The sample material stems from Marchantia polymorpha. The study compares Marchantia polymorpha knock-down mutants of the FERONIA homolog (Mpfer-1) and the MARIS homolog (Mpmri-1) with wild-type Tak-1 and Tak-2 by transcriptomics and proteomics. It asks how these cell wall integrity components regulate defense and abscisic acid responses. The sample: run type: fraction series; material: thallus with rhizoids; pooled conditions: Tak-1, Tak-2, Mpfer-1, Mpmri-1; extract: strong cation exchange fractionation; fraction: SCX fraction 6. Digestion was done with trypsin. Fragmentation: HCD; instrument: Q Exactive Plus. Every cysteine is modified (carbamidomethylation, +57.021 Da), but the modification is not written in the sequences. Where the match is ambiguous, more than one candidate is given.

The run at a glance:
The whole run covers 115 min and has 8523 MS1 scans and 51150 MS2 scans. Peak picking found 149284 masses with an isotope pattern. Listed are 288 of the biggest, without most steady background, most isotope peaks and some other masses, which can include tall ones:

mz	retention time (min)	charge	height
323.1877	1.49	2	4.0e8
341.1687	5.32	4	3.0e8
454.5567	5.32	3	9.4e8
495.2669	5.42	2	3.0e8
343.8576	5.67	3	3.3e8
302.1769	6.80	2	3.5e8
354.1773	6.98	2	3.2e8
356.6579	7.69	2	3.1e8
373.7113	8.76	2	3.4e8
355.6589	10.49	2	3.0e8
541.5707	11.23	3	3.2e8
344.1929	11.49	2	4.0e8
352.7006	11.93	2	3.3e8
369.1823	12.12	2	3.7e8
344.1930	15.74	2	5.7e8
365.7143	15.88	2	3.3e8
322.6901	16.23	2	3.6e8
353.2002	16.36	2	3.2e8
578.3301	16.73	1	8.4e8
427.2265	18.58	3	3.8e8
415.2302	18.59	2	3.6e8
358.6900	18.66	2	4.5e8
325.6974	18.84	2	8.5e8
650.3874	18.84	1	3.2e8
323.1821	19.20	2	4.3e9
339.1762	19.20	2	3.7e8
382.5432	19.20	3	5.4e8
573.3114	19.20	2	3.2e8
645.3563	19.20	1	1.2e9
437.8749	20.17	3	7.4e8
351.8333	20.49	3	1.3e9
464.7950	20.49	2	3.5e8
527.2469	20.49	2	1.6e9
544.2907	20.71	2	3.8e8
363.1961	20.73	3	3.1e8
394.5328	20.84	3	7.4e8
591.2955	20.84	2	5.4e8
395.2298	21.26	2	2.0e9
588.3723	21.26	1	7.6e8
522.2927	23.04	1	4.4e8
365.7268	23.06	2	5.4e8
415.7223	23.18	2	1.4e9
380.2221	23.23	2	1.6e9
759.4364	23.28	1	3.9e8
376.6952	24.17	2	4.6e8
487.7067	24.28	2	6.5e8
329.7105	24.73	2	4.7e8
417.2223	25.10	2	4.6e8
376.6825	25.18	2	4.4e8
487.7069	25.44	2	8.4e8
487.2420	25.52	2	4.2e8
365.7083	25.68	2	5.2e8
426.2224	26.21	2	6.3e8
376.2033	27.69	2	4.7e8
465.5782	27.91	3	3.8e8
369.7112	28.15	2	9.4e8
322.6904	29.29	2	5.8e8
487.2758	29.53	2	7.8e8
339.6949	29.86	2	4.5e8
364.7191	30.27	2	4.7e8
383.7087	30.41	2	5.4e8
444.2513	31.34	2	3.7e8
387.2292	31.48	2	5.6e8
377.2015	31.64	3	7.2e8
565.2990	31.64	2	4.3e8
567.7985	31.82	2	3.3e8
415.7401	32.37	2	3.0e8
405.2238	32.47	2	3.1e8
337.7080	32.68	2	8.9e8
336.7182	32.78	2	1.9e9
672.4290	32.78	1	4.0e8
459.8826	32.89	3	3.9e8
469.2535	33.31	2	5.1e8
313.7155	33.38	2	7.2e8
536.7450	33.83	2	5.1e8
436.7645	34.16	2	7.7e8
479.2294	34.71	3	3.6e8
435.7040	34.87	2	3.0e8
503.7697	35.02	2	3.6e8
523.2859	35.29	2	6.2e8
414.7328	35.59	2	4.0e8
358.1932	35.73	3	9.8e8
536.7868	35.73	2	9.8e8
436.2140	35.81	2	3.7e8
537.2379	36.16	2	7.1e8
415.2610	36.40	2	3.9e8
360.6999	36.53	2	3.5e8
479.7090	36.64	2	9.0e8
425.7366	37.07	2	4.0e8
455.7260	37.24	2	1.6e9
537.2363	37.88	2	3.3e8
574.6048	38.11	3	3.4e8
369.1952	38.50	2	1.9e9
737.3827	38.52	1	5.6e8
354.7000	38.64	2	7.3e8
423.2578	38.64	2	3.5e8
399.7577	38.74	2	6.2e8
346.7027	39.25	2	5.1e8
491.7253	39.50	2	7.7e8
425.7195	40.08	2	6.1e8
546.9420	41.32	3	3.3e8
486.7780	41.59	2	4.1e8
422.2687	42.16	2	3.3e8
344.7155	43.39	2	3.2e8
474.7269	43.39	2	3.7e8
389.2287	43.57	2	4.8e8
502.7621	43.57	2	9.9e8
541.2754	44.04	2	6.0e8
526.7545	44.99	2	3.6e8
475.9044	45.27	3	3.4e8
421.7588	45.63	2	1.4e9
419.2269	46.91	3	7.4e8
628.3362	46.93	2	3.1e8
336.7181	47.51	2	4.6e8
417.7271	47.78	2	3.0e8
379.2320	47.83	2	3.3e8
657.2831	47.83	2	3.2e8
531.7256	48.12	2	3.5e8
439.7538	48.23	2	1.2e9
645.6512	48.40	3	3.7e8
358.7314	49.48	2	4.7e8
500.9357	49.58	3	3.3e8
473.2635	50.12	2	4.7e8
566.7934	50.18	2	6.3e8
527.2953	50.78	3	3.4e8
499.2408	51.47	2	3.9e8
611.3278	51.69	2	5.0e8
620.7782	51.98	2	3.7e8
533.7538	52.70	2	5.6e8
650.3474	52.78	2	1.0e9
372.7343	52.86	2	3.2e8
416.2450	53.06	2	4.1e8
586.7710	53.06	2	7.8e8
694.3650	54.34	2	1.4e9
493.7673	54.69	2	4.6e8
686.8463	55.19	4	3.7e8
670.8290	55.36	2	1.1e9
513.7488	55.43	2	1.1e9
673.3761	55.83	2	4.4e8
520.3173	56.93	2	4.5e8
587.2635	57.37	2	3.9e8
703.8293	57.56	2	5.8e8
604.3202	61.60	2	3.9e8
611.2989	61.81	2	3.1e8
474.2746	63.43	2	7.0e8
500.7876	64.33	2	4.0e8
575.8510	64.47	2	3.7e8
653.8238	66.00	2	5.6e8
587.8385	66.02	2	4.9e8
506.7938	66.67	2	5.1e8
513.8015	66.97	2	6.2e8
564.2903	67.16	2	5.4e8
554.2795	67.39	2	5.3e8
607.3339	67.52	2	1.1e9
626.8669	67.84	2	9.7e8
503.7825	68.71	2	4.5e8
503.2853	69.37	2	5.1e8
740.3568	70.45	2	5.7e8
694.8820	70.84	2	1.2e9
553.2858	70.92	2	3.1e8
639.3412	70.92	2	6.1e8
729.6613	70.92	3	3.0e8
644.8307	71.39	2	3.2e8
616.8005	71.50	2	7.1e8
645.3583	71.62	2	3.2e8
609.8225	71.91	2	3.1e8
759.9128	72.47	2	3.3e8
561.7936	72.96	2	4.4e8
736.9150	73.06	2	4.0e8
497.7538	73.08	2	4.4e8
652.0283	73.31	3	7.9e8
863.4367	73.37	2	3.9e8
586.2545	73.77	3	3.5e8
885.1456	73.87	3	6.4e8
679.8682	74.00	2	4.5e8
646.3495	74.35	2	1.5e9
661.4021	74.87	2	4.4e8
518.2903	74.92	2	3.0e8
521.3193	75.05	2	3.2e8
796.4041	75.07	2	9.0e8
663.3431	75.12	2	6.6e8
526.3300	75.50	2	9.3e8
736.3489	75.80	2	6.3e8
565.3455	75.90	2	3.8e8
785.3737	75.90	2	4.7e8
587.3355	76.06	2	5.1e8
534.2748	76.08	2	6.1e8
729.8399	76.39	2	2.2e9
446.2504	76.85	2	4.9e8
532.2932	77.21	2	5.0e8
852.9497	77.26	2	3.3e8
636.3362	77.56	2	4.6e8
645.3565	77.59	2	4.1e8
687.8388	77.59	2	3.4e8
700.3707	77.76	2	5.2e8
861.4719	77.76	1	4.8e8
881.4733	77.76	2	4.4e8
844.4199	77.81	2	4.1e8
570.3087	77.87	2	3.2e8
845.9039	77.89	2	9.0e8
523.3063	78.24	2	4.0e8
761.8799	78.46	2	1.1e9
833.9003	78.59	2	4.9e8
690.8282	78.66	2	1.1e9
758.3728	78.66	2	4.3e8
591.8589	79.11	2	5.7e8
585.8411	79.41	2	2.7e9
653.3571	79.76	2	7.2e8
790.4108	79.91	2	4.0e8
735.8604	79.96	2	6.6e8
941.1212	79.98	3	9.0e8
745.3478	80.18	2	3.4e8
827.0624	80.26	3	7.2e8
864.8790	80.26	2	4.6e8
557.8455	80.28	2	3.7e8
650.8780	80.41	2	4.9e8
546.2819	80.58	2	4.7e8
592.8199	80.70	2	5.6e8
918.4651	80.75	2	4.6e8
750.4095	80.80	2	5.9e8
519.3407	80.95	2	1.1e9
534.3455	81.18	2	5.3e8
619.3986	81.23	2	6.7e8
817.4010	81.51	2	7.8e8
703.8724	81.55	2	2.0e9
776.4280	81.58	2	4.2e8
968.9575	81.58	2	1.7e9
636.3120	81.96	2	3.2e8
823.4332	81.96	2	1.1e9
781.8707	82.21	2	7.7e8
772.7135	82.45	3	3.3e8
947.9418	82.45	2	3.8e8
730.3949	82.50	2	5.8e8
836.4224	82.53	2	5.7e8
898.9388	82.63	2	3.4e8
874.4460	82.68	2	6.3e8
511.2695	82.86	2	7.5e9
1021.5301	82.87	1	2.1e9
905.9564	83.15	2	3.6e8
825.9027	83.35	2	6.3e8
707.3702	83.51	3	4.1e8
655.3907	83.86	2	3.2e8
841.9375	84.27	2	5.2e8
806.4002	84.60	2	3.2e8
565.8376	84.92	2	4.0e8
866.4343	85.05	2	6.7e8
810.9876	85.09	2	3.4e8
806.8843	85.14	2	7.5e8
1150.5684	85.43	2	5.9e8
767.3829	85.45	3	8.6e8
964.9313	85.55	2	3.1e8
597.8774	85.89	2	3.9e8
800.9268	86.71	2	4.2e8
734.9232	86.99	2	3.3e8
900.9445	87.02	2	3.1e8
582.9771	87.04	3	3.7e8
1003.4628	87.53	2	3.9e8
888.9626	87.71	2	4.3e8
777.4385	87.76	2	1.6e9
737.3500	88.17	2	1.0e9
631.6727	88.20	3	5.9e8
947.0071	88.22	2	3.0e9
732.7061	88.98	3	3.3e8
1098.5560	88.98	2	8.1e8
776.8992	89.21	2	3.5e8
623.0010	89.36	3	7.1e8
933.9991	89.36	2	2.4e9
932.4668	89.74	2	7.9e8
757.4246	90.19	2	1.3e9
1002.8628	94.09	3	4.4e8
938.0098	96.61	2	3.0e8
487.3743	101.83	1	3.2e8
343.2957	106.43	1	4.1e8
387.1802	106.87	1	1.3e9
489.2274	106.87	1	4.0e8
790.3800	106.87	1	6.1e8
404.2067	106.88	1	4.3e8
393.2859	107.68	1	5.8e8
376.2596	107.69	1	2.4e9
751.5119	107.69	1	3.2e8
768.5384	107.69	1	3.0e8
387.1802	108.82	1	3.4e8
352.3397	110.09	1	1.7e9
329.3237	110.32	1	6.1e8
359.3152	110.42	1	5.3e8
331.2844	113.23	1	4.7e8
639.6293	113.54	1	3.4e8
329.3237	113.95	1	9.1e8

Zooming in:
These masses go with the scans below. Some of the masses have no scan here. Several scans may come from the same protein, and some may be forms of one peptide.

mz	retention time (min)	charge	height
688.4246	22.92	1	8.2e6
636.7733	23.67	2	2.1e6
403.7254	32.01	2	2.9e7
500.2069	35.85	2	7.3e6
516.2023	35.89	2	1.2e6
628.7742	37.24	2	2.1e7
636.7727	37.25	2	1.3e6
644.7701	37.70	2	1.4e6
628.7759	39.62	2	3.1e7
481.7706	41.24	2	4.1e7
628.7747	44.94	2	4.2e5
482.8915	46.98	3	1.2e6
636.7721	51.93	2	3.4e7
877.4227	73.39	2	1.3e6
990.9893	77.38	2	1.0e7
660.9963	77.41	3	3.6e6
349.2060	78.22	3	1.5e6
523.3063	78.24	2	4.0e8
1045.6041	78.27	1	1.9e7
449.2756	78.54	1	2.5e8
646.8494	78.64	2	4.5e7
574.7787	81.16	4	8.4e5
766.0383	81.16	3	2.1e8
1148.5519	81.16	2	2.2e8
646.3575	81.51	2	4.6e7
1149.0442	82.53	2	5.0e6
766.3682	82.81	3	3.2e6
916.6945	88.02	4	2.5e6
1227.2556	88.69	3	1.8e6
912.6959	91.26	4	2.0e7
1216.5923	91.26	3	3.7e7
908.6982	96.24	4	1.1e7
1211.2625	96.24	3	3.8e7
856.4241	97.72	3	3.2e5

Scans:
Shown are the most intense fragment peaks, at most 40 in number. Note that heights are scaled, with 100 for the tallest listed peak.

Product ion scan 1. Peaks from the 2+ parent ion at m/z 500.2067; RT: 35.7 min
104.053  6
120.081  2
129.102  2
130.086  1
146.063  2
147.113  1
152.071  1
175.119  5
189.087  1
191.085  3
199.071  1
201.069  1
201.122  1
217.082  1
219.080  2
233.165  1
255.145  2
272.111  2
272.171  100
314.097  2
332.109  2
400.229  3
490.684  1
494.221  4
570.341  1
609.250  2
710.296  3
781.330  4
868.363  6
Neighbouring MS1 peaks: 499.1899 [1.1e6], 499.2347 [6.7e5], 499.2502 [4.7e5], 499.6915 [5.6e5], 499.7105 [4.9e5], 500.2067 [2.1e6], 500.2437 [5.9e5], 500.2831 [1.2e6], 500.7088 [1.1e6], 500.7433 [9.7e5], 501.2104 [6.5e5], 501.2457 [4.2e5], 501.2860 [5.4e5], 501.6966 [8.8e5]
Proposed peptide: MSATDGMMR
Chance of being right: 99%
Peak labels:
- 104.053: imm. M
- 175.119: y1
- 191.085: a2
- 201.069: b2-18
- 219.080: b2
- 494.221: y4
- 609.250: y5
- 710.296: y6
- 781.330: y7
- 868.363: y8

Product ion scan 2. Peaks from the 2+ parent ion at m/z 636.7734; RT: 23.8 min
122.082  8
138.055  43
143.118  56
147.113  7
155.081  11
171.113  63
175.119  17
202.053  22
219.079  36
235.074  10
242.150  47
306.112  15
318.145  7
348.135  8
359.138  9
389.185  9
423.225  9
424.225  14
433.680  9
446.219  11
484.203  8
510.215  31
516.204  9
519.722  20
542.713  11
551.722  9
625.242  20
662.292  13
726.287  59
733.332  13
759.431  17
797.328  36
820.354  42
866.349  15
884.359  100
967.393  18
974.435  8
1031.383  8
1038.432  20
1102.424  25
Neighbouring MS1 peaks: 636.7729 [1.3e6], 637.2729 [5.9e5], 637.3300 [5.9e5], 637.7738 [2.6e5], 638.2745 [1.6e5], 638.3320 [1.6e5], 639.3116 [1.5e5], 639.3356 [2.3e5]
Proposed peptide: AVAM[Oxidation]SATDGM[Oxidation]MR
Chance of being right: 55%
Competing matches: AVAM[Oxidation]SATDGMM[Oxidation]R, 45%
The fragments leave the site open.
Peak labels, taking the likeliest candidate:
- 143.118: a2
- 171.113: b2
- 175.119: y1
- 219.079: int(AM[Oxidation])
- 235.074: int(M[Oxidation]S)
- 242.150: b3
- 306.112: int(AM[Oxidation]S)
- 318.145: int(VAM[Oxidation])
- 389.185: b4
- 433.680: y8-18(2+)
- 446.219: y4-64
- 484.203: y9-64(2+)
- 510.215: y4
- 516.204: y9(2+)
- 519.722: y10-64(2+)
- 542.713: y10-18(2+)
- 551.722: y10(2+)
- 625.242: y5
- 662.292: y6-64
- 726.287: y6
- 733.332: y7-64
- 797.328: y7
- 820.354: b9
- 866.349: y8-18
- 884.359: y8
- 967.393: b10
- 1031.383: y9
- 1038.432: y10-64
- 1102.424: y10

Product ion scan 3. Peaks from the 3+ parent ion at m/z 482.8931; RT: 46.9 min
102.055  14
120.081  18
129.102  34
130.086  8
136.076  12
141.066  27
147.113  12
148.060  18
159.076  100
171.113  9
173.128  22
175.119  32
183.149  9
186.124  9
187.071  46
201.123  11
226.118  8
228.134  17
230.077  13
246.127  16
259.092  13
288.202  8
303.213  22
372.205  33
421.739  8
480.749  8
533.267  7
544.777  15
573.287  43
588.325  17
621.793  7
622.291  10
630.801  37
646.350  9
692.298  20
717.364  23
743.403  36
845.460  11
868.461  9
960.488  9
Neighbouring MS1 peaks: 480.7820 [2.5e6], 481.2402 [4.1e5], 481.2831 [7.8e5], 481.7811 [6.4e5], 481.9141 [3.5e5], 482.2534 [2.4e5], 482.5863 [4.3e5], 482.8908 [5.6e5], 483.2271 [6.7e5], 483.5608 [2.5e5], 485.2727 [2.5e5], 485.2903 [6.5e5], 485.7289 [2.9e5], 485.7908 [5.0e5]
Proposed peptide: DADGGADKENWLR
Chance of being right: 99%
Peak labels:
- 102.055: imm. E
- 159.076: a2
- 175.119: y1
- 187.071: b2
- 230.077: int(DGG)
- 288.202: y2
- 480.749: y7(2+)
- 544.777: y9(2+)
- 573.287: y10(2+)
- 588.325: y4
- 621.793: y11-18(2+)
- 622.291: y11-17(2+)
- 630.801: y11(2+)
- 717.364: y5
- 845.460: y6
- 960.488: y7

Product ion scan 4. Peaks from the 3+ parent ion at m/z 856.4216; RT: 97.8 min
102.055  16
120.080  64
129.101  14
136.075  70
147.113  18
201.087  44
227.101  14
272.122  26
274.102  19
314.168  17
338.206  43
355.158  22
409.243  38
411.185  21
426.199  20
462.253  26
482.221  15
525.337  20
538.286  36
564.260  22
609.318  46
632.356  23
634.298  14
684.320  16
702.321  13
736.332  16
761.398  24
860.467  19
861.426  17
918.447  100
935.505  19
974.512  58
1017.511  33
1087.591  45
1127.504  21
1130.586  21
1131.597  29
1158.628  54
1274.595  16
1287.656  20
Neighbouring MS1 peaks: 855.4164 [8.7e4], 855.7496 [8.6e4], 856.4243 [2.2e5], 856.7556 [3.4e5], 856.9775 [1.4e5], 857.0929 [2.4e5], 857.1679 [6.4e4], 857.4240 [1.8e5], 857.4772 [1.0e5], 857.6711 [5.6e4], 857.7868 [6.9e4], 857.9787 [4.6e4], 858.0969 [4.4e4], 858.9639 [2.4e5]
Proposed peptide: SGELDSLPEQAFYLVGNIDEATAK
Chance of being right: 90%
Peak labels:
- 102.055: imm. E
- 120.080: imm. F
- 129.101: y1-18
- 136.075: imm. Y
- 147.113: y1
- 274.102: b3
- 355.158: int(PEQ)
- 634.298: y6
- 684.320: b7-18
- 702.321: b7
- 861.426: y8
- 918.447: y9
- 1017.511: y10
- 1127.504: b11
- 1130.586: y11
- 1131.597: y11 13C
- 1274.595: b12

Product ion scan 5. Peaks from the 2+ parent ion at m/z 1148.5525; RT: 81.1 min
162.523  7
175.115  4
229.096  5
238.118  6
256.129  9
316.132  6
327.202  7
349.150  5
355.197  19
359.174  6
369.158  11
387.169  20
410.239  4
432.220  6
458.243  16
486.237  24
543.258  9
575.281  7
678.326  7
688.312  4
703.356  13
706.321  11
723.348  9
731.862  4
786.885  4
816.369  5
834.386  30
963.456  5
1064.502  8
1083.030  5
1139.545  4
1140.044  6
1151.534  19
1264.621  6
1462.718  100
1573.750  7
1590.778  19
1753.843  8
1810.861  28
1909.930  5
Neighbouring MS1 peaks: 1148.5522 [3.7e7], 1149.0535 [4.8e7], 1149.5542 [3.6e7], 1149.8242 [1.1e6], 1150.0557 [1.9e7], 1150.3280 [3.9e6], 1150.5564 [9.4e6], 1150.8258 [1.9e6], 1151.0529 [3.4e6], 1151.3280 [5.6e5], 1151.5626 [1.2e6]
Proposed peptide: MPSAVGYQPTLSTEMGTLQER
Chance of being right: 99%
Peak labels:
- 238.118: int(PSA-18)
- 256.129: int(PSA)
- 316.132: b3
- 349.150: int(GYQ)
- 355.197: int(PSAV)
- 359.174: a4
- 369.158: b4-18
- 387.169: b4
- 432.220: y3
- 458.243: a5
- 486.237: b5
- 543.258: b6
- 575.281: int(PSAVGY)
- 678.326: a7
- 688.312: b7-18
- 706.321: b7
- 723.348: y13-17(2+)
- 731.862: y13(2+)
- 786.885: y14-18(2+)
- 816.369: b8-18
- 834.386: b8
- 963.456: y8
- 1064.502: y9
- 1083.030: y20(2+)
- 1139.545: precursor-18(2+)
- 1140.044: precursor-17(2+)
- 1151.534: y10
- 1264.621: y11
- 1462.718: y13
- 1573.750: y14-17
- 1590.778: y14
- 1753.843: y15
- 1810.861: y16
- 1909.930: y17

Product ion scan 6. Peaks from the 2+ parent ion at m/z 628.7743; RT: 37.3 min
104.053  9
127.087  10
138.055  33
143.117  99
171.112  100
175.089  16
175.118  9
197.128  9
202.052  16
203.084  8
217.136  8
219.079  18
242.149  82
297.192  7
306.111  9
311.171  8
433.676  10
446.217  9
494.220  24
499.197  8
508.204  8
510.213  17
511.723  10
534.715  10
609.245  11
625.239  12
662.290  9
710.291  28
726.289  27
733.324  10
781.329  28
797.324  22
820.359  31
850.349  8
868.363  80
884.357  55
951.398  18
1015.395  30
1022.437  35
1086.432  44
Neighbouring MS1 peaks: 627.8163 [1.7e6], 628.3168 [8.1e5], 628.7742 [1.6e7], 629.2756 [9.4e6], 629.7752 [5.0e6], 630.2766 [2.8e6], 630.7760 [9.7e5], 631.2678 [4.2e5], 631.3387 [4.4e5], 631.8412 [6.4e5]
Proposed peptide: AVAM[Oxidation]SATDGMMR
Chance of being right: 40%
Competing matches: AVAMSATDGMM[Oxidation]R, 30%; AVAMSATDGM[Oxidation]MR, 30%
The fragments leave the site open.
Peak labels, taking the likeliest candidate:
- 104.053: imm. M
- 143.117: a2
- 171.112: b2
- 175.118: y1
- 219.079: int(AM[Oxidation])
- 242.149: b3
- 306.111: int(AM[Oxidation]S)
- 494.220: y4
- 499.197: y9-18(2+)
- 508.204: y9(2+)
- 534.715: y10-18(2+)
- 609.245: y5
- 710.291: y6
- 781.329: y7
- 850.349: y8-18
- 868.363: y8
- 951.398: b10
- 1015.395: y9
- 1022.437: y10-64
- 1086.432: y10

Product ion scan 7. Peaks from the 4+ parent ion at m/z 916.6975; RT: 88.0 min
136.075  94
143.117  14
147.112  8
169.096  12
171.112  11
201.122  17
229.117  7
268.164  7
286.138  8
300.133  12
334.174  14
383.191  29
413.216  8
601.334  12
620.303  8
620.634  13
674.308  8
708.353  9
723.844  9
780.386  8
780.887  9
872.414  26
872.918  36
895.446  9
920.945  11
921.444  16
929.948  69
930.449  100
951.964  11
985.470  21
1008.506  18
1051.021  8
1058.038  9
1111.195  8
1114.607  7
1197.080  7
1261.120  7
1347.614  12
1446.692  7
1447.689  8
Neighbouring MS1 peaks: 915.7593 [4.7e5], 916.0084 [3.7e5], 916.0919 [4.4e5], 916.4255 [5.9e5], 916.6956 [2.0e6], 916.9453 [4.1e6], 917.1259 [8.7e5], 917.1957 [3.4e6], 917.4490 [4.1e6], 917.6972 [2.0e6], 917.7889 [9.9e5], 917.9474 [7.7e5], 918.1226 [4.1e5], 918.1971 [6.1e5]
Proposed peptide: GIYPAVDPLDSTSTM[Oxidation]LQPW[Oxidation]IVGEEHYETAQGVK
Chance of being right: 35%
Competing matches: something else, 65%
Peak labels:
- 136.075: imm. Y
- 143.117: a2
- 147.112: y1
- 169.096: int(PA)
- 171.112: b2
- 201.122: int(LD-28)
- 229.117: int(LD)
- 268.164: int(PAV)
- 286.138: int(AVD)
- 300.133: int(PW[Oxidation])
- 334.174: b3
- 383.191: int(PAVD)
- 413.216: b4-18
- 601.334: b6
- 620.303: y16(3+)
- 620.634: y16(3+) 13C
- 674.308: y12(2+)
- 723.844: y13(2+)
- 780.386: y14(2+)
- 780.887: y14(2+) 13C
- 872.414: y15-18(2+)
- 872.918: y15-17(2+)
- 895.446: y8
- 920.945: y16-18(2+)
- 921.444: y16-17(2+)
- 929.948: y16(2+)
- 930.449: y16(2+) 13C
- 985.470: y17-17(2+)
- 1347.614: y12
- 1446.692: y13
- 1447.689: y13 13C

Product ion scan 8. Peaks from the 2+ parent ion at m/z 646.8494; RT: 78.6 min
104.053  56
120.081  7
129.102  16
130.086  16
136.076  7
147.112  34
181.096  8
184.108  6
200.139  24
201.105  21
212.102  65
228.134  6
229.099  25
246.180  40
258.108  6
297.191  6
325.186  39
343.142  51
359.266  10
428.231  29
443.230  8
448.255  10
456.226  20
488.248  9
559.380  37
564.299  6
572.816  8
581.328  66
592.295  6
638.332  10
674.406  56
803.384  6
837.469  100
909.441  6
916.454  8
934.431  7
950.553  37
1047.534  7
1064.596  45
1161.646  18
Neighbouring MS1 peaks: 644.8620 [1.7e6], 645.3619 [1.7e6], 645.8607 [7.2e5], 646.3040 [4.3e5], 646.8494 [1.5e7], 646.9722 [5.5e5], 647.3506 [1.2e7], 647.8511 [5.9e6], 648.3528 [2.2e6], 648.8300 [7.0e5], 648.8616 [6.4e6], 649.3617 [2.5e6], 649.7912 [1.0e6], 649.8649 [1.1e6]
Proposed peptide: MPNIYN[Deamidated]SLIVK
Chance of being right: 99%
Peak labels:
- 104.053: imm. M
- 129.102: y1-18
- 130.086: y1-17
- 136.076: imm. Y
- 147.112: y1
- 184.108: int(PN-28)
- 200.139: int(NI-28)
- 201.105: a2
- 212.102: int(PN)
- 228.134: int(NI)
- 229.099: b2
- 246.180: y2
- 325.186: int(PNI)
- 343.142: b3
- 359.266: y3
- 428.231: a4
- 456.226: b4
- 488.248: int(PNIY)
- 559.380: y5
- 572.816: y10-17(2+)
- 581.328: y10(2+)
- 638.332: precursor-17(2+)
- 674.406: y6
- 837.469: y7
- 934.431: b8
- 950.553: y8
- 1064.596: y9
- 1161.646: y10

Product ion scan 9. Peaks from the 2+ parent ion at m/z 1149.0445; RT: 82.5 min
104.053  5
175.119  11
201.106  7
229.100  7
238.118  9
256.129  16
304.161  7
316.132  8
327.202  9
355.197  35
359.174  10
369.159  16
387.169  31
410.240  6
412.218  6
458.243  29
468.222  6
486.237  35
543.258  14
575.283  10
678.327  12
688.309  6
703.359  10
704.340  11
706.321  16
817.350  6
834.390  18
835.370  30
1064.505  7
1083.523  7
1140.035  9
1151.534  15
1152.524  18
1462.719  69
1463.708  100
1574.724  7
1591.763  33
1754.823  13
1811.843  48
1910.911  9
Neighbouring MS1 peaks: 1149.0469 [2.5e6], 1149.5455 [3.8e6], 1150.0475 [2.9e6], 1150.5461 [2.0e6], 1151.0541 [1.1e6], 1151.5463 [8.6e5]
Compared with scan 5, the neutral mass is about 0.98 Da heavier. Shared peaks include that scan's b3, b4, b5, b6, b7, y9, y10 and y13. Moved by the same mass: scan 5's b8 to 835.370, y14 to 1591.763, y15 to 1754.823, y16 to 1811.843, y17 to 1910.911.
Proposed peptide: MPSAVGYQ[Deamidated]PTLSTEMGTLQER
Chance of being right: 90%
Peak labels:
- 104.053: imm. M
- 175.119: y1
- 201.106: a2
- 229.100: b2
- 238.118: int(PSA-18)
- 256.129: int(PSA)
- 304.161: y2
- 316.132: b3
- 355.197: int(PSAV)
- 359.174: a4
- 369.159: b4-18
- 387.169: b4
- 412.218: int(PSAVG)
- 458.243: a5
- 468.222: b5-18
- 486.237: b5
- 543.258: b6
- 575.283: int(PSAVGY)
- 678.327: a7
- 688.309: b7-18
- 706.321: b7
- 817.350: b8-18
- 835.370: b8
- 1064.505: y9
- 1083.523: y20(2+)
- 1140.035: precursor-18(2+)
- 1151.534: y10
- 1462.719: y13
- 1574.724: y14-17
- 1591.763: y14
- 1754.823: y15
- 1811.843: y16
- 1910.911: y17

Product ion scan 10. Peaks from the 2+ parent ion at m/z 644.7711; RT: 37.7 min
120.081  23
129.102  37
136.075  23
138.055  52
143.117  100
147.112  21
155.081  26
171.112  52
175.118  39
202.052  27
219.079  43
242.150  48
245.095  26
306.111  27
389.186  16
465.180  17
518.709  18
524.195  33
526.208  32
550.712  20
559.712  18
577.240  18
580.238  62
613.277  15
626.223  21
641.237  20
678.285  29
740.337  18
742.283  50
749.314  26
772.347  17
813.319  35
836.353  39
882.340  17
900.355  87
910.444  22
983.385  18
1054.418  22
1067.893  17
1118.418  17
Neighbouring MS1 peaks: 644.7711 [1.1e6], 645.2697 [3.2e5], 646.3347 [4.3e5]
Proposed peptide: AVAM[Oxidation]SATDGM[Dioxidation]MR
Chance of being right: 50%
Competing matches: AVAM[Oxidation]SATDGMM[Dioxidation]R, 40%
The fragments leave the site open.
Peak labels, taking the likeliest candidate:
- 143.117: a2
- 171.112: b2
- 175.118: y1
- 219.079: int(AM[Oxidation])
- 242.150: b3
- 306.111: int(AM[Oxidation]S)
- 389.186: b4
- 524.195: y9(2+)
- 526.208: y4
- 550.712: y10-18(2+)
- 559.712: y10(2+)
- 641.237: y5
- 742.283: y6
- 813.319: y7
- 882.340: y8-18
- 900.355: y8
- 983.385: b10
- 1054.418: y10-64
- 1118.418: y10

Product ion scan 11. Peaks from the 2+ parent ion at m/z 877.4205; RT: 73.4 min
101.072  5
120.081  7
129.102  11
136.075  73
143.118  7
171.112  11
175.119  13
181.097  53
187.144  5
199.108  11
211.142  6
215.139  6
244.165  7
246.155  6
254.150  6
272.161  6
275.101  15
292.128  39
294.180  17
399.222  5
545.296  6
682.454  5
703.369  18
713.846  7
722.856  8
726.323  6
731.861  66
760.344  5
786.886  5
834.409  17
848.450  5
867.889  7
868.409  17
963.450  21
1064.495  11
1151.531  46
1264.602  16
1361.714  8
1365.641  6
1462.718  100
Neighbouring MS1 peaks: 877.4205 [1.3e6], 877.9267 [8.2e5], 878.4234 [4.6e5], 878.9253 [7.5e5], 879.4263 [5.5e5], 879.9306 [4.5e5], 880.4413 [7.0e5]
Against scan 5, this peptide measures about 542.26 Da lighter. The peaks in common include scan 5's y8, y9, y10, y11, y13 and y13(2+). Shifted by that mass: scan 5's b8 to 292.128 (b2 here).
Proposed peptide: YQPTLSTEMGTLQER
Chance of being right: 90%
Peak labels:
- 101.072: imm. Q
- 136.075: imm. Y
- 171.112: int(PT-28)
- 175.119: y1
- 181.097: int(PT-18)
- 187.144: int(TL-28)
- 199.108: int(PT)
- 215.139: int(TL)
- 254.150: int(GTL-18)
- 272.161: int(GTL)
- 275.101: b2-17
- 292.128: b2
- 399.222: int(PTLS)
- 545.296: y4
- 703.369: y6
- 722.856: y13-18(2+)
- 731.861: y13(2+)
- 786.886: y14-18(2+)
- 834.409: y7
- 868.409: precursor-18(2+)
- 963.450: y8
- 1064.495: y9
- 1151.531: y10
- 1264.602: y11
- 1365.641: y12
- 1462.718: y13

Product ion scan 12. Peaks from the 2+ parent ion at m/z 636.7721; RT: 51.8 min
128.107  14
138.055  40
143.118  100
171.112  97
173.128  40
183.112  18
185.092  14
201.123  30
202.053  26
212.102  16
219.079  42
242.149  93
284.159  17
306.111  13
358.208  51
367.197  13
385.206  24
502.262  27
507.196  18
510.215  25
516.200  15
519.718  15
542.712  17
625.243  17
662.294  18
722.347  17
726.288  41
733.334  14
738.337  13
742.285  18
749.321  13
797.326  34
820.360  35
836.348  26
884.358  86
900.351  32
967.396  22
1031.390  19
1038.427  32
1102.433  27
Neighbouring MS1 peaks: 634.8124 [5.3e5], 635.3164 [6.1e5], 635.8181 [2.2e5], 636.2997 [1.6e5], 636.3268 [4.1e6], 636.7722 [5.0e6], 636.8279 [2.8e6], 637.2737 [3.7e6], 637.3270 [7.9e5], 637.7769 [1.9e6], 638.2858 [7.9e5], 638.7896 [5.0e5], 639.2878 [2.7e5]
Proposed peptide: AVAM[Oxidation]SATDGM[Oxidation]MR
Chance of being right: 55%
Competing matches: AVAM[Oxidation]SATDGMM[Oxidation]R, 45%
The fragments leave the site open.
Peak labels, taking the likeliest candidate:
- 143.118: a2
- 171.112: b2
- 219.079: int(AM[Oxidation])
- 242.149: b3
- 306.111: int(AM[Oxidation]S)
- 507.196: y9-18(2+)
- 510.215: y4
- 516.200: y9(2+)
- 542.712: y10-18(2+)
- 625.243: y5
- 662.294: y6-64
- 726.288: y6
- 797.326: y7
- 820.360: y8-64
- 884.358: y8
- 967.396: y9-64
- 1031.390: y9
- 1038.427: y10-64
- 1102.433: y10

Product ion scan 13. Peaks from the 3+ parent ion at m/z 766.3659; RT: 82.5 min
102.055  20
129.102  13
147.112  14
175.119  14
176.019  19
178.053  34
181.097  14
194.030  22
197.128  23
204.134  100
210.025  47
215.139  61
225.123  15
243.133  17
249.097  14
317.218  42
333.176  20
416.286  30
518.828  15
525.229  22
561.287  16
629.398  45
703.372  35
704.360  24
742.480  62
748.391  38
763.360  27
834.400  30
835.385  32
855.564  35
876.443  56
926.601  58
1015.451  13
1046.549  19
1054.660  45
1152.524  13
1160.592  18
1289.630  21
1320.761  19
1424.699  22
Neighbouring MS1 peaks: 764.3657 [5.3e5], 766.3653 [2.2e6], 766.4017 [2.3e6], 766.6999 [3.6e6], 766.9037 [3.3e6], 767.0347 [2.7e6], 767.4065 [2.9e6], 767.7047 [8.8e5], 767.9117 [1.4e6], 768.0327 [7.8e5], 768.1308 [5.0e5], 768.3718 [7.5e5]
Proposed peptide: MPSAVGYQPTLSTEMGTLQ[Deamidated]ER
Chance of being right: 35%
Competing matches: something else, 65%
Peak labels:
- 102.055: imm. E
- 175.119: y1
- 704.360: y6
- 835.385: y7
- 1015.451: b10-17
- 1152.524: y10

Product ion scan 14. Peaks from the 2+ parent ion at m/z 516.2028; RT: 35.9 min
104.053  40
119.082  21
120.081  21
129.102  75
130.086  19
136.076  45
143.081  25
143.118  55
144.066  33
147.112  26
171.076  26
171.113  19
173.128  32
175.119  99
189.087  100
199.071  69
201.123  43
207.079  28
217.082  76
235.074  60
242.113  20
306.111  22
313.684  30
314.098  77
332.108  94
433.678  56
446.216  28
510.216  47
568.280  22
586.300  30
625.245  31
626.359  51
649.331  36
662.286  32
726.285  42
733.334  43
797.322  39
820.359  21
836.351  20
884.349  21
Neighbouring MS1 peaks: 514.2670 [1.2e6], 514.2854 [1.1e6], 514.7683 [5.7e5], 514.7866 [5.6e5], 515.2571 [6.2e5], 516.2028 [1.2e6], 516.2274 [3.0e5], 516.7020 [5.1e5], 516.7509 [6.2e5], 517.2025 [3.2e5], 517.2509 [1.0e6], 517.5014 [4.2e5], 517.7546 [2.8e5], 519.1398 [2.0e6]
Proposed peptide: M[Oxidation]SATDGMM[Oxidation]R
Chance of being right: 50%
Competing matches: M[Oxidation]SATDGM[Oxidation]MR, 45%
The fragments leave the site open.
Peak labels, taking the likeliest candidate:
- 104.053: imm. M
- 171.076: b2-64
- 175.119: y1
- 207.079: a2
- 235.074: b2
- 242.113: b3-64
- 306.111: b3
- 433.678: y8-18(2+)
- 446.216: y4-64
- 510.216: y4
- 625.245: y5
- 726.285: y6
- 733.334: y7-64
- 797.322: y7
- 820.359: y8-64
- 884.349: y8

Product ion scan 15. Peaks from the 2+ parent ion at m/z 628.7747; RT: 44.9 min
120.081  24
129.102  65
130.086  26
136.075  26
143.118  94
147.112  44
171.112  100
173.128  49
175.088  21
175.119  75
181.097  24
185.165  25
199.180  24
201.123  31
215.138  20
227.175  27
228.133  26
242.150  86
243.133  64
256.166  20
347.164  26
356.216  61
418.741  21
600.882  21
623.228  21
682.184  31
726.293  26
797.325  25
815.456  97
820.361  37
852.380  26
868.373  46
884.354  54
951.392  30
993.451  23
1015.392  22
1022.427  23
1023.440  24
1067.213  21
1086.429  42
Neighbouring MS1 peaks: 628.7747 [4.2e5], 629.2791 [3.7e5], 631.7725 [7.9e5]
Proposed peptide: AVAMSATDGM[Oxidation]MR
Chance of being right: 65%
Competing matches: AVAMSATDGMM[Oxidation]R, 35%
The fragments leave the site open.
Peak labels, taking the likeliest candidate:
- 143.118: a2
- 171.112: b2
- 175.119: y1
- 242.150: b3
- 726.293: y6
- 797.325: y7
- 820.361: y8-64
- 884.354: y8
- 951.392: b10
- 1015.392: y9
- 1086.429: y10

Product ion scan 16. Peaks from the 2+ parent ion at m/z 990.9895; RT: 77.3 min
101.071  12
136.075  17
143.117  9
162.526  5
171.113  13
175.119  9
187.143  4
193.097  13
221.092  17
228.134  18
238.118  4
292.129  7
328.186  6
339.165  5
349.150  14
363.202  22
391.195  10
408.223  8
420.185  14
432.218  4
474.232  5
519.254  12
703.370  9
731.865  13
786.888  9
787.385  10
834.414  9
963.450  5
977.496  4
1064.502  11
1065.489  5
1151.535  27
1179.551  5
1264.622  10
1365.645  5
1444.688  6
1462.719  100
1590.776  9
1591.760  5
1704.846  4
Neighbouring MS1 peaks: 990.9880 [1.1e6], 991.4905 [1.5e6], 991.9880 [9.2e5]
Against scan 11, the neutral mass is about 227.14 Da heavier. Recurring here: that scan's y6, y7, y8, y9, y10, y11, y13 and y13(2+). Shifted by that mass: that scan's b2 to 519.254 (b5 here).
Proposed peptide: AVGYQPTLSTEMGTLQER
Chance of being right: 99%
Peak labels:
- 101.071: imm. Q
- 136.075: imm. Y
- 143.117: a2
- 171.113: b2
- 175.119: y1
- 193.097: int(GY-28)
- 221.092: int(GY)
- 228.134: b3
- 292.129: int(YQ)
- 349.150: int(GYQ)
- 363.202: a4
- 391.195: b4
- 432.218: y3
- 519.254: b5
- 703.370: y6
- 731.865: y13(2+)
- 786.888: y14-18(2+)
- 787.385: y14-17(2+)
- 834.414: y7
- 963.450: y8
- 1064.502: y9
- 1151.535: y10
- 1264.622: y11
- 1462.719: y13
- 1590.776: y14

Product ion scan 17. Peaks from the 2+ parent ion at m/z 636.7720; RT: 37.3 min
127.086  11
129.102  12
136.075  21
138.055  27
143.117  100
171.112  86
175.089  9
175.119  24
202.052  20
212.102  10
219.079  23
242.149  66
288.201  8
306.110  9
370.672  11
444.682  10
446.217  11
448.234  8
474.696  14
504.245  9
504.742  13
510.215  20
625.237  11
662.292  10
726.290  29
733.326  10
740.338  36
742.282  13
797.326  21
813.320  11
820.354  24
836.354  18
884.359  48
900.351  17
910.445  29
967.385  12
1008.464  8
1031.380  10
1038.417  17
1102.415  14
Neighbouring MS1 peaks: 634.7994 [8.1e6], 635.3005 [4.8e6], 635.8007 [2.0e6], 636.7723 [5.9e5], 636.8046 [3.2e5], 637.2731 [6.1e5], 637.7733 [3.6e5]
Proposed peptide: AVAM[Oxidation]SATDGM[Oxidation]MR
Chance of being right: 60%
Competing matches: AVAM[Oxidation]SATDGMM[Oxidation]R, 35%
The fragments leave the site open.
Peak labels, taking the likeliest candidate:
- 143.117: a2
- 171.112: b2
- 175.119: y1
- 219.079: int(AM[Oxidation])
- 242.149: b3
- 306.110: int(AM[Oxidation]S)
- 446.217: y4-64
- 510.215: y4
- 625.237: y5
- 662.292: y6-64
- 726.290: y6
- 733.326: y7-64
- 797.326: y7
- 820.354: b9
- 884.359: y8
- 967.385: b10

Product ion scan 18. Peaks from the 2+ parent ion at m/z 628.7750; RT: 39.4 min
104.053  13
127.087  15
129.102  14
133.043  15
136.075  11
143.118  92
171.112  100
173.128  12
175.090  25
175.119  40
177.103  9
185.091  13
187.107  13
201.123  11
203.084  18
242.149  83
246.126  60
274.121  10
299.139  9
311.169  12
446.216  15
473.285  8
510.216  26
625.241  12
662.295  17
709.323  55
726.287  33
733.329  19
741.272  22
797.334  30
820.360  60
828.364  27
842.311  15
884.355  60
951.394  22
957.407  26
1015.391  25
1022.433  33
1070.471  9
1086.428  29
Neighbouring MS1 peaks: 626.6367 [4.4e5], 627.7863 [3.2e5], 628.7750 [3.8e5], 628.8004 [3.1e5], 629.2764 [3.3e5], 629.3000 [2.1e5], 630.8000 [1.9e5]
Proposed peptide: AVAMSATDGM[Oxidation]MR
Chance of being right: 50%
Competing matches: AVAMSATDGMM[Oxidation]R, 45%
The fragments leave the site open.
Peak labels, taking the likeliest candidate:
- 104.053: imm. M
- 143.118: a2
- 171.112: b2
- 175.090: int(AM-28)
- 175.119: y1
- 203.084: int(AM)
- 242.149: b3
- 446.216: y4-64
- 510.216: y4
- 625.241: y5
- 662.295: y6-64
- 726.287: y6
- 733.329: y7-64
- 797.334: y7
- 820.360: y8-64
- 884.355: y8
- 951.394: b10
- 1015.391: y9
- 1022.433: y10-64
- 1086.428: y10

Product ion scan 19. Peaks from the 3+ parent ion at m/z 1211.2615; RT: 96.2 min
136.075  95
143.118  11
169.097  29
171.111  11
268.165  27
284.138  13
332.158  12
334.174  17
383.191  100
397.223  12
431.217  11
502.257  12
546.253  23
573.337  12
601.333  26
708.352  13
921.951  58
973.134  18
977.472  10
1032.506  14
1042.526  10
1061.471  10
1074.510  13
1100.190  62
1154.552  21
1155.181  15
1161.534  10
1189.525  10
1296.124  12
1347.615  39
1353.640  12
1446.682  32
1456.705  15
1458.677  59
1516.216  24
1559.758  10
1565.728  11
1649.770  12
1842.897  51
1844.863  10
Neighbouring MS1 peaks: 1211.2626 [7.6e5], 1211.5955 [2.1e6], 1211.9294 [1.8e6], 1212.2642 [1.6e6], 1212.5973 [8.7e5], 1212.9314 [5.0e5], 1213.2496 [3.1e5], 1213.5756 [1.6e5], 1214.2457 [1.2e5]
Proposed peptide: GIYPAVDPLDSTSTMLQPWIVGEEHYETAQGVK
Chance of being right: 90%
Peak labels:
- 136.075: imm. Y
- 143.118: a2
- 169.097: int(PA)
- 171.111: b2
- 268.165: int(PAV)
- 284.138: int(PW)
- 332.158: int(YPA)
- 334.174: b3
- 383.191: int(PAVD)
- 397.223: int(PWI)
- 502.257: b5
- 573.337: a6
- 601.333: b6
- 921.951: y16(2+)
- 977.472: y17-17(2+)
- 1032.506: y9
- 1042.526: y18(2+)
- 1154.552: y31(3+)
- 1161.534: y10
- 1296.124: y23(2+)
- 1347.615: y12
- 1353.640: y24(2+)
- 1446.682: y13
- 1516.216: y27(2+)
- 1559.758: y14
- 1565.728: b28(2+)
- 1649.770: y30(2+)
- 1842.897: y16

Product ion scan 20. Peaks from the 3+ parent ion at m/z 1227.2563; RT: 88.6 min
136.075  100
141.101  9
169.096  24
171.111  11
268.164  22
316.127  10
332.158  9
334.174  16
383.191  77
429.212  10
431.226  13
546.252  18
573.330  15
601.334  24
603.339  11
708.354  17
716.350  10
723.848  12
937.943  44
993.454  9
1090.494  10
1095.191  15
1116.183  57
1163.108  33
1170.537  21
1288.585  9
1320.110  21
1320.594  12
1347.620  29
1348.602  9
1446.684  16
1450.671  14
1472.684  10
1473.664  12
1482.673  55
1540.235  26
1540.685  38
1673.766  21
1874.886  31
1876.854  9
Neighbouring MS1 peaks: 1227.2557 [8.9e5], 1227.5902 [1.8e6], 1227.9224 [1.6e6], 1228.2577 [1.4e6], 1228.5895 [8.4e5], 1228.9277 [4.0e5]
Proposed peptide: GIYPAVDPLDSTSTM[Oxidation]LQPW[Dioxidation]IVGEEHYETAQGVK
Chance of being right: 40%
Competing matches: something else, 60%
Peak labels:
- 136.075: imm. Y
- 141.101: int(PA-28)
- 169.096: int(PA)
- 171.111: b2
- 268.164: int(PAV)
- 316.127: int(PW[Dioxidation])
- 332.158: int(W[Dioxidation]I)
- 334.174: b3
- 383.191: int(PAVD)
- 429.212: int(PW[Dioxidation]I)
- 431.226: b4
- 601.334: b6
- 603.339: y6
- 716.350: b7
- 723.848: y13(2+)
- 937.943: y16(2+)
- 993.454: y17-17(2+)
- 1116.183: y30(3+)
- 1170.537: y31(3+)
- 1320.110: y23(2+)
- 1347.620: y12
- 1446.684: y13
- 1473.664: y26-18(2+)
- 1482.673: y26(2+)
- 1540.235: y27(2+)
- 1673.766: y30(2+)
- 1874.886: y16

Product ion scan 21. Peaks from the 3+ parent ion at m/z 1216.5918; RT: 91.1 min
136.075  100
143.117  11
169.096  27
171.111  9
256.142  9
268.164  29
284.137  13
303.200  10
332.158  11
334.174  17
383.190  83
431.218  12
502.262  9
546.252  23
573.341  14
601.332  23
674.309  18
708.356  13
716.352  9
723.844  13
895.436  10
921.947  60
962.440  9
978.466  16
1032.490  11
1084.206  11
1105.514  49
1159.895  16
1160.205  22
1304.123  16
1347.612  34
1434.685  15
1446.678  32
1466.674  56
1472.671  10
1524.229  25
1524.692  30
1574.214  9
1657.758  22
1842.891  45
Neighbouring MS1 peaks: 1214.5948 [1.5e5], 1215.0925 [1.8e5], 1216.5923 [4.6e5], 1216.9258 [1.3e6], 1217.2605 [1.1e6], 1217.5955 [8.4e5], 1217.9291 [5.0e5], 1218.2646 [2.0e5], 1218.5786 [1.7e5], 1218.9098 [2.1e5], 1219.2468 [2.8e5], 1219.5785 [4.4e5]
Against scan 19, this peptide measures about 15.99 Da heavier. Shared peaks include scan 19's b3, b5, b6, y9, y12, y13, y16 and y16(2+). Moved by the same mass, divided by the ion's charge: scan 19's y23(2+) to 1304.123, y27(2+) to 1524.229.
Proposed peptide: GIYPAVDPLDSTSTM[Oxidation]LQPWIVGEEHYETAQGVK
Chance of being right: 90%
Peak labels:
- 136.075: imm. Y
- 143.117: a2
- 169.096: int(PA)
- 171.111: b2
- 256.142: int(PW-28)
- 268.164: int(PAV)
- 284.137: int(PW)
- 303.200: y3
- 332.158: int(YPA)
- 334.174: b3
- 383.190: int(PAVD)
- 502.262: b5
- 601.332: b6
- 674.309: y12(2+)
- 716.352: b7
- 723.844: y13(2+)
- 895.436: y8
- 921.947: y16(2+)
- 1032.490: y9
- 1304.123: y23(2+)
- 1347.612: y12
- 1446.678: y13
- 1524.229: y27(2+)
- 1842.891: y16

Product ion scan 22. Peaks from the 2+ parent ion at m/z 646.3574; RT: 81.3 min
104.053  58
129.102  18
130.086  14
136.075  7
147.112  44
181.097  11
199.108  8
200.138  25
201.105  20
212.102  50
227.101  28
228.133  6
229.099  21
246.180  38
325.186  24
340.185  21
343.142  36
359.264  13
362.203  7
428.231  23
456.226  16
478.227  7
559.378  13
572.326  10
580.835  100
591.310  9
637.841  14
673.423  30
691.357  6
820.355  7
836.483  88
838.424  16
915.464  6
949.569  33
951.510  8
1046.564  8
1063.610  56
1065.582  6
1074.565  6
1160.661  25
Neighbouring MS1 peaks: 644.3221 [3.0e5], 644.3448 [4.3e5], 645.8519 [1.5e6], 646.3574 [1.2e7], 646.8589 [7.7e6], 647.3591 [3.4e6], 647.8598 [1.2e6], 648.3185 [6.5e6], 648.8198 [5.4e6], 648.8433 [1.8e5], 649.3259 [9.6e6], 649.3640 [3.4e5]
Against scan 8, the neutral mass is about 0.98 Da lighter. Shared peaks include scan 8's b2, b3, b4, y1, y2, y3 and y5. Moved by the same mass: scan 8's y6 to 673.423, y7 to 836.483, y8 to 949.569, y9 to 1063.610, y10 to 1160.661.
Proposed peptide: MPNIYNSLIVK
Chance of being right: 99%
Peak labels:
- 104.053: imm. M
- 129.102: y1-18
- 130.086: y1-17
- 136.075: imm. Y
- 147.112: y1
- 200.138: int(NI-28)
- 201.105: a2
- 212.102: int(PN)
- 228.133: int(NI)
- 229.099: b2
- 246.180: y2
- 325.186: int(PNI)
- 343.142: b3
- 359.264: y3
- 428.231: a4
- 456.226: b4
- 478.227: int(IYNS)
- 559.378: y5
- 572.326: y10-17(2+)
- 580.835: y10(2+)
- 637.841: precursor-17(2+)
- 673.423: y6
- 820.355: b7
- 836.483: y7
- 949.569: y8
- 1063.610: y9
- 1160.661: y10

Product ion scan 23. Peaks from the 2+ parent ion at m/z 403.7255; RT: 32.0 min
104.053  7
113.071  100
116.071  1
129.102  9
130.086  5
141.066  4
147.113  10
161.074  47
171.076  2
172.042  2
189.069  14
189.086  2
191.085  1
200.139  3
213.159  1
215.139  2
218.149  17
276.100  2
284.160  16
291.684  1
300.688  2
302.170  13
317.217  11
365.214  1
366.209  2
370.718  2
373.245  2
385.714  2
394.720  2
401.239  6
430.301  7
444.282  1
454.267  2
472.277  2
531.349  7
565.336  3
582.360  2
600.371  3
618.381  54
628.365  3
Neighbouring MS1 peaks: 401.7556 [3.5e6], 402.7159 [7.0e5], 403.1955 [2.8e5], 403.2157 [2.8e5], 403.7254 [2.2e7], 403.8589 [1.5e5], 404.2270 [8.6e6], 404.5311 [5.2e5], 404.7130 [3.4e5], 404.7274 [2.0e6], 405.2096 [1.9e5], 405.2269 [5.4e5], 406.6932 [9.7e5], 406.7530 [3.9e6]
Proposed peptide: GMSTLVAK
Chance of being right: 99%
Peak labels:
- 104.053: imm. M
- 129.102: y1-18
- 130.086: y1-17
- 147.113: y1
- 161.074: a2
- 171.076: int(ST-18)
- 189.069: b2
- 189.086: int(ST)
- 200.139: y2-18
- 213.159: int(LV)
- 215.139: int(TL)
- 218.149: y2
- 276.100: b3
- 284.160: int(STL-18)
- 300.688: y6-18(2+)
- 302.170: int(STL)
- 317.217: y3
- 366.209: y7-18(2+)
- 394.720: precursor-18(2+)
- 401.239: int(STLV)
- 430.301: y4
- 531.349: y5
- 600.371: y6-18
- 618.381: y6

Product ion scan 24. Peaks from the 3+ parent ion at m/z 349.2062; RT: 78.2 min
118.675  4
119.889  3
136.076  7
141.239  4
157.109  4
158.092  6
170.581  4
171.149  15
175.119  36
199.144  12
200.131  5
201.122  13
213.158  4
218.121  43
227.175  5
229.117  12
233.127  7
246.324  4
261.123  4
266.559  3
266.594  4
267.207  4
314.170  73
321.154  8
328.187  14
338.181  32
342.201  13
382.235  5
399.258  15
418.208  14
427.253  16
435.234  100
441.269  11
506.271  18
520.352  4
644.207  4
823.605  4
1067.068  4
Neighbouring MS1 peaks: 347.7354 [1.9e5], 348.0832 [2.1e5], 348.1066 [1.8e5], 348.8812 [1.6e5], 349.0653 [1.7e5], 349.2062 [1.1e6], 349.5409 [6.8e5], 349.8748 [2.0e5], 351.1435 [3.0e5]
Proposed peptide: VVDLLAPYR
Chance of being right: 99%
Peak labels:
- 136.076: imm. Y
- 157.109: y1-18
- 158.092: y1-17
- 171.149: a2
- 175.119: y1
- 199.144: b2
- 201.122: int(DL-28)
- 218.121: y3(2+)
- 227.175: int(LL)
- 229.117: int(DL)
- 233.127: int(PY-28)
- 261.123: int(PY)
- 314.170: b3
- 321.154: y2-17
- 328.187: int(VDL)
- 338.181: y2
- 342.201: int(DLL)
- 399.258: a4
- 418.208: y3-17
- 427.253: b4
- 435.234: y3
- 441.269: int(VDLL)
- 506.271: y4

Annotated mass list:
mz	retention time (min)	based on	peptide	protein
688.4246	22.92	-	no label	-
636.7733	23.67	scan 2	AVAM[Oxidation]SATDGM[Oxidation]MR (site uncertain)	atpB
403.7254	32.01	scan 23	GMSTLVAK	atpB
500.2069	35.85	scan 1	MSATDGMMR	atpB
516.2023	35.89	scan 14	M[Oxidation]SATDGMM[Oxidation]R (site uncertain)	atpB
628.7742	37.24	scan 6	AVAM[Oxidation]SATDGMMR (site uncertain)	atpB
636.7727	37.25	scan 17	AVAM[Oxidation]SATDGM[Oxidation]MR (site uncertain)	atpB
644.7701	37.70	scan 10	AVAM[Oxidation]SATDGM[Dioxidation]MR (site uncertain)	atpB
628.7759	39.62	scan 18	AVAMSATDGM[Oxidation]MR (site uncertain)	atpB
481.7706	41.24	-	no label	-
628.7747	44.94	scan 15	AVAMSATDGM[Oxidation]MR (site uncertain)	atpB
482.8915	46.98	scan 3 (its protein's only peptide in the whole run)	DADGGADKENWLR	DNA replication licensing factor MCM5 (A0AAF6AYL0) (rests on one peptide)
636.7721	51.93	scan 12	AVAM[Oxidation]SATDGM[Oxidation]MR (site uncertain)	atpB
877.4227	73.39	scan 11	YQPTLSTEMGTLQER	atpB
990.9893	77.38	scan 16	AVGYQPTLSTEMGTLQER	atpB
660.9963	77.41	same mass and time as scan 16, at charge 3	AVGYQPTLSTEMGTLQER	atpB
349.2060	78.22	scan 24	VVDLLAPYR	atpB
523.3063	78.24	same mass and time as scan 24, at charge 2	VVDLLAPYR	atpB
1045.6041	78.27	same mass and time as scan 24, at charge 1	VVDLLAPYR	atpB
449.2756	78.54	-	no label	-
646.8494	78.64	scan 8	MPNIYN[Deamidated]SLIVK	atpB
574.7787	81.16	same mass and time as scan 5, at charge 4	MPSAVGYQPTLSTEMGTLQER	atpB
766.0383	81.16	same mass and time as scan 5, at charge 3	MPSAVGYQPTLSTEMGTLQER	atpB
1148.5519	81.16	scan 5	MPSAVGYQPTLSTEMGTLQER	atpB
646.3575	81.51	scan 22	MPNIYNSLIVK	atpB
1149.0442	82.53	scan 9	MPSAVGYQ[Deamidated]PTLSTEMGTLQER	atpB
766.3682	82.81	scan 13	MPSAVGYQPTLSTEMGTLQ[Deamidated]ER (only a guess)	atpB, if the peptide is right
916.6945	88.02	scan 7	GIYPAVDPLDSTSTM[Oxidation]LQPW[Oxidation]IVGEEHYETAQGVK (only a guess)	atpB, if the peptide is right
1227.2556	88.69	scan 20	GIYPAVDPLDSTSTM[Oxidation]LQPW[Dioxidation]IVGEEHYETAQGVK (only a guess)	atpB, if the peptide is right
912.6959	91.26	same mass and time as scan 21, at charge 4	GIYPAVDPLDSTSTM[Oxidation]LQPWIVGEEHYETAQGVK	atpB
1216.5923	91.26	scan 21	GIYPAVDPLDSTSTM[Oxidation]LQPWIVGEEHYETAQGVK	atpB
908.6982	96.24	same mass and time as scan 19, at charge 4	GIYPAVDPLDSTSTMLQPWIVGEEHYETAQGVK	atpB
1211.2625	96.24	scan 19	GIYPAVDPLDSTSTMLQPWIVGEEHYETAQGVK	atpB
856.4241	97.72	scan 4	SGELDSLPEQAFYLVGNIDEATAK	atpB

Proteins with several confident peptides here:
- Scans 1, 2, 4, 5, 6, 8, 9, 10, 11, 12, 14, 15, 16, 17, 18, 19, 21, 22, 23 and 24: 10 peptides of ATP synthase subunit beta, chloroplastic (atpB, P06284). These scans cover residues 9-16, 38-48, 74-85, 153-161, 290-310, 358-390 and 461-484 of its 492 residues. Scans 7, 13 and 20 may belong here too.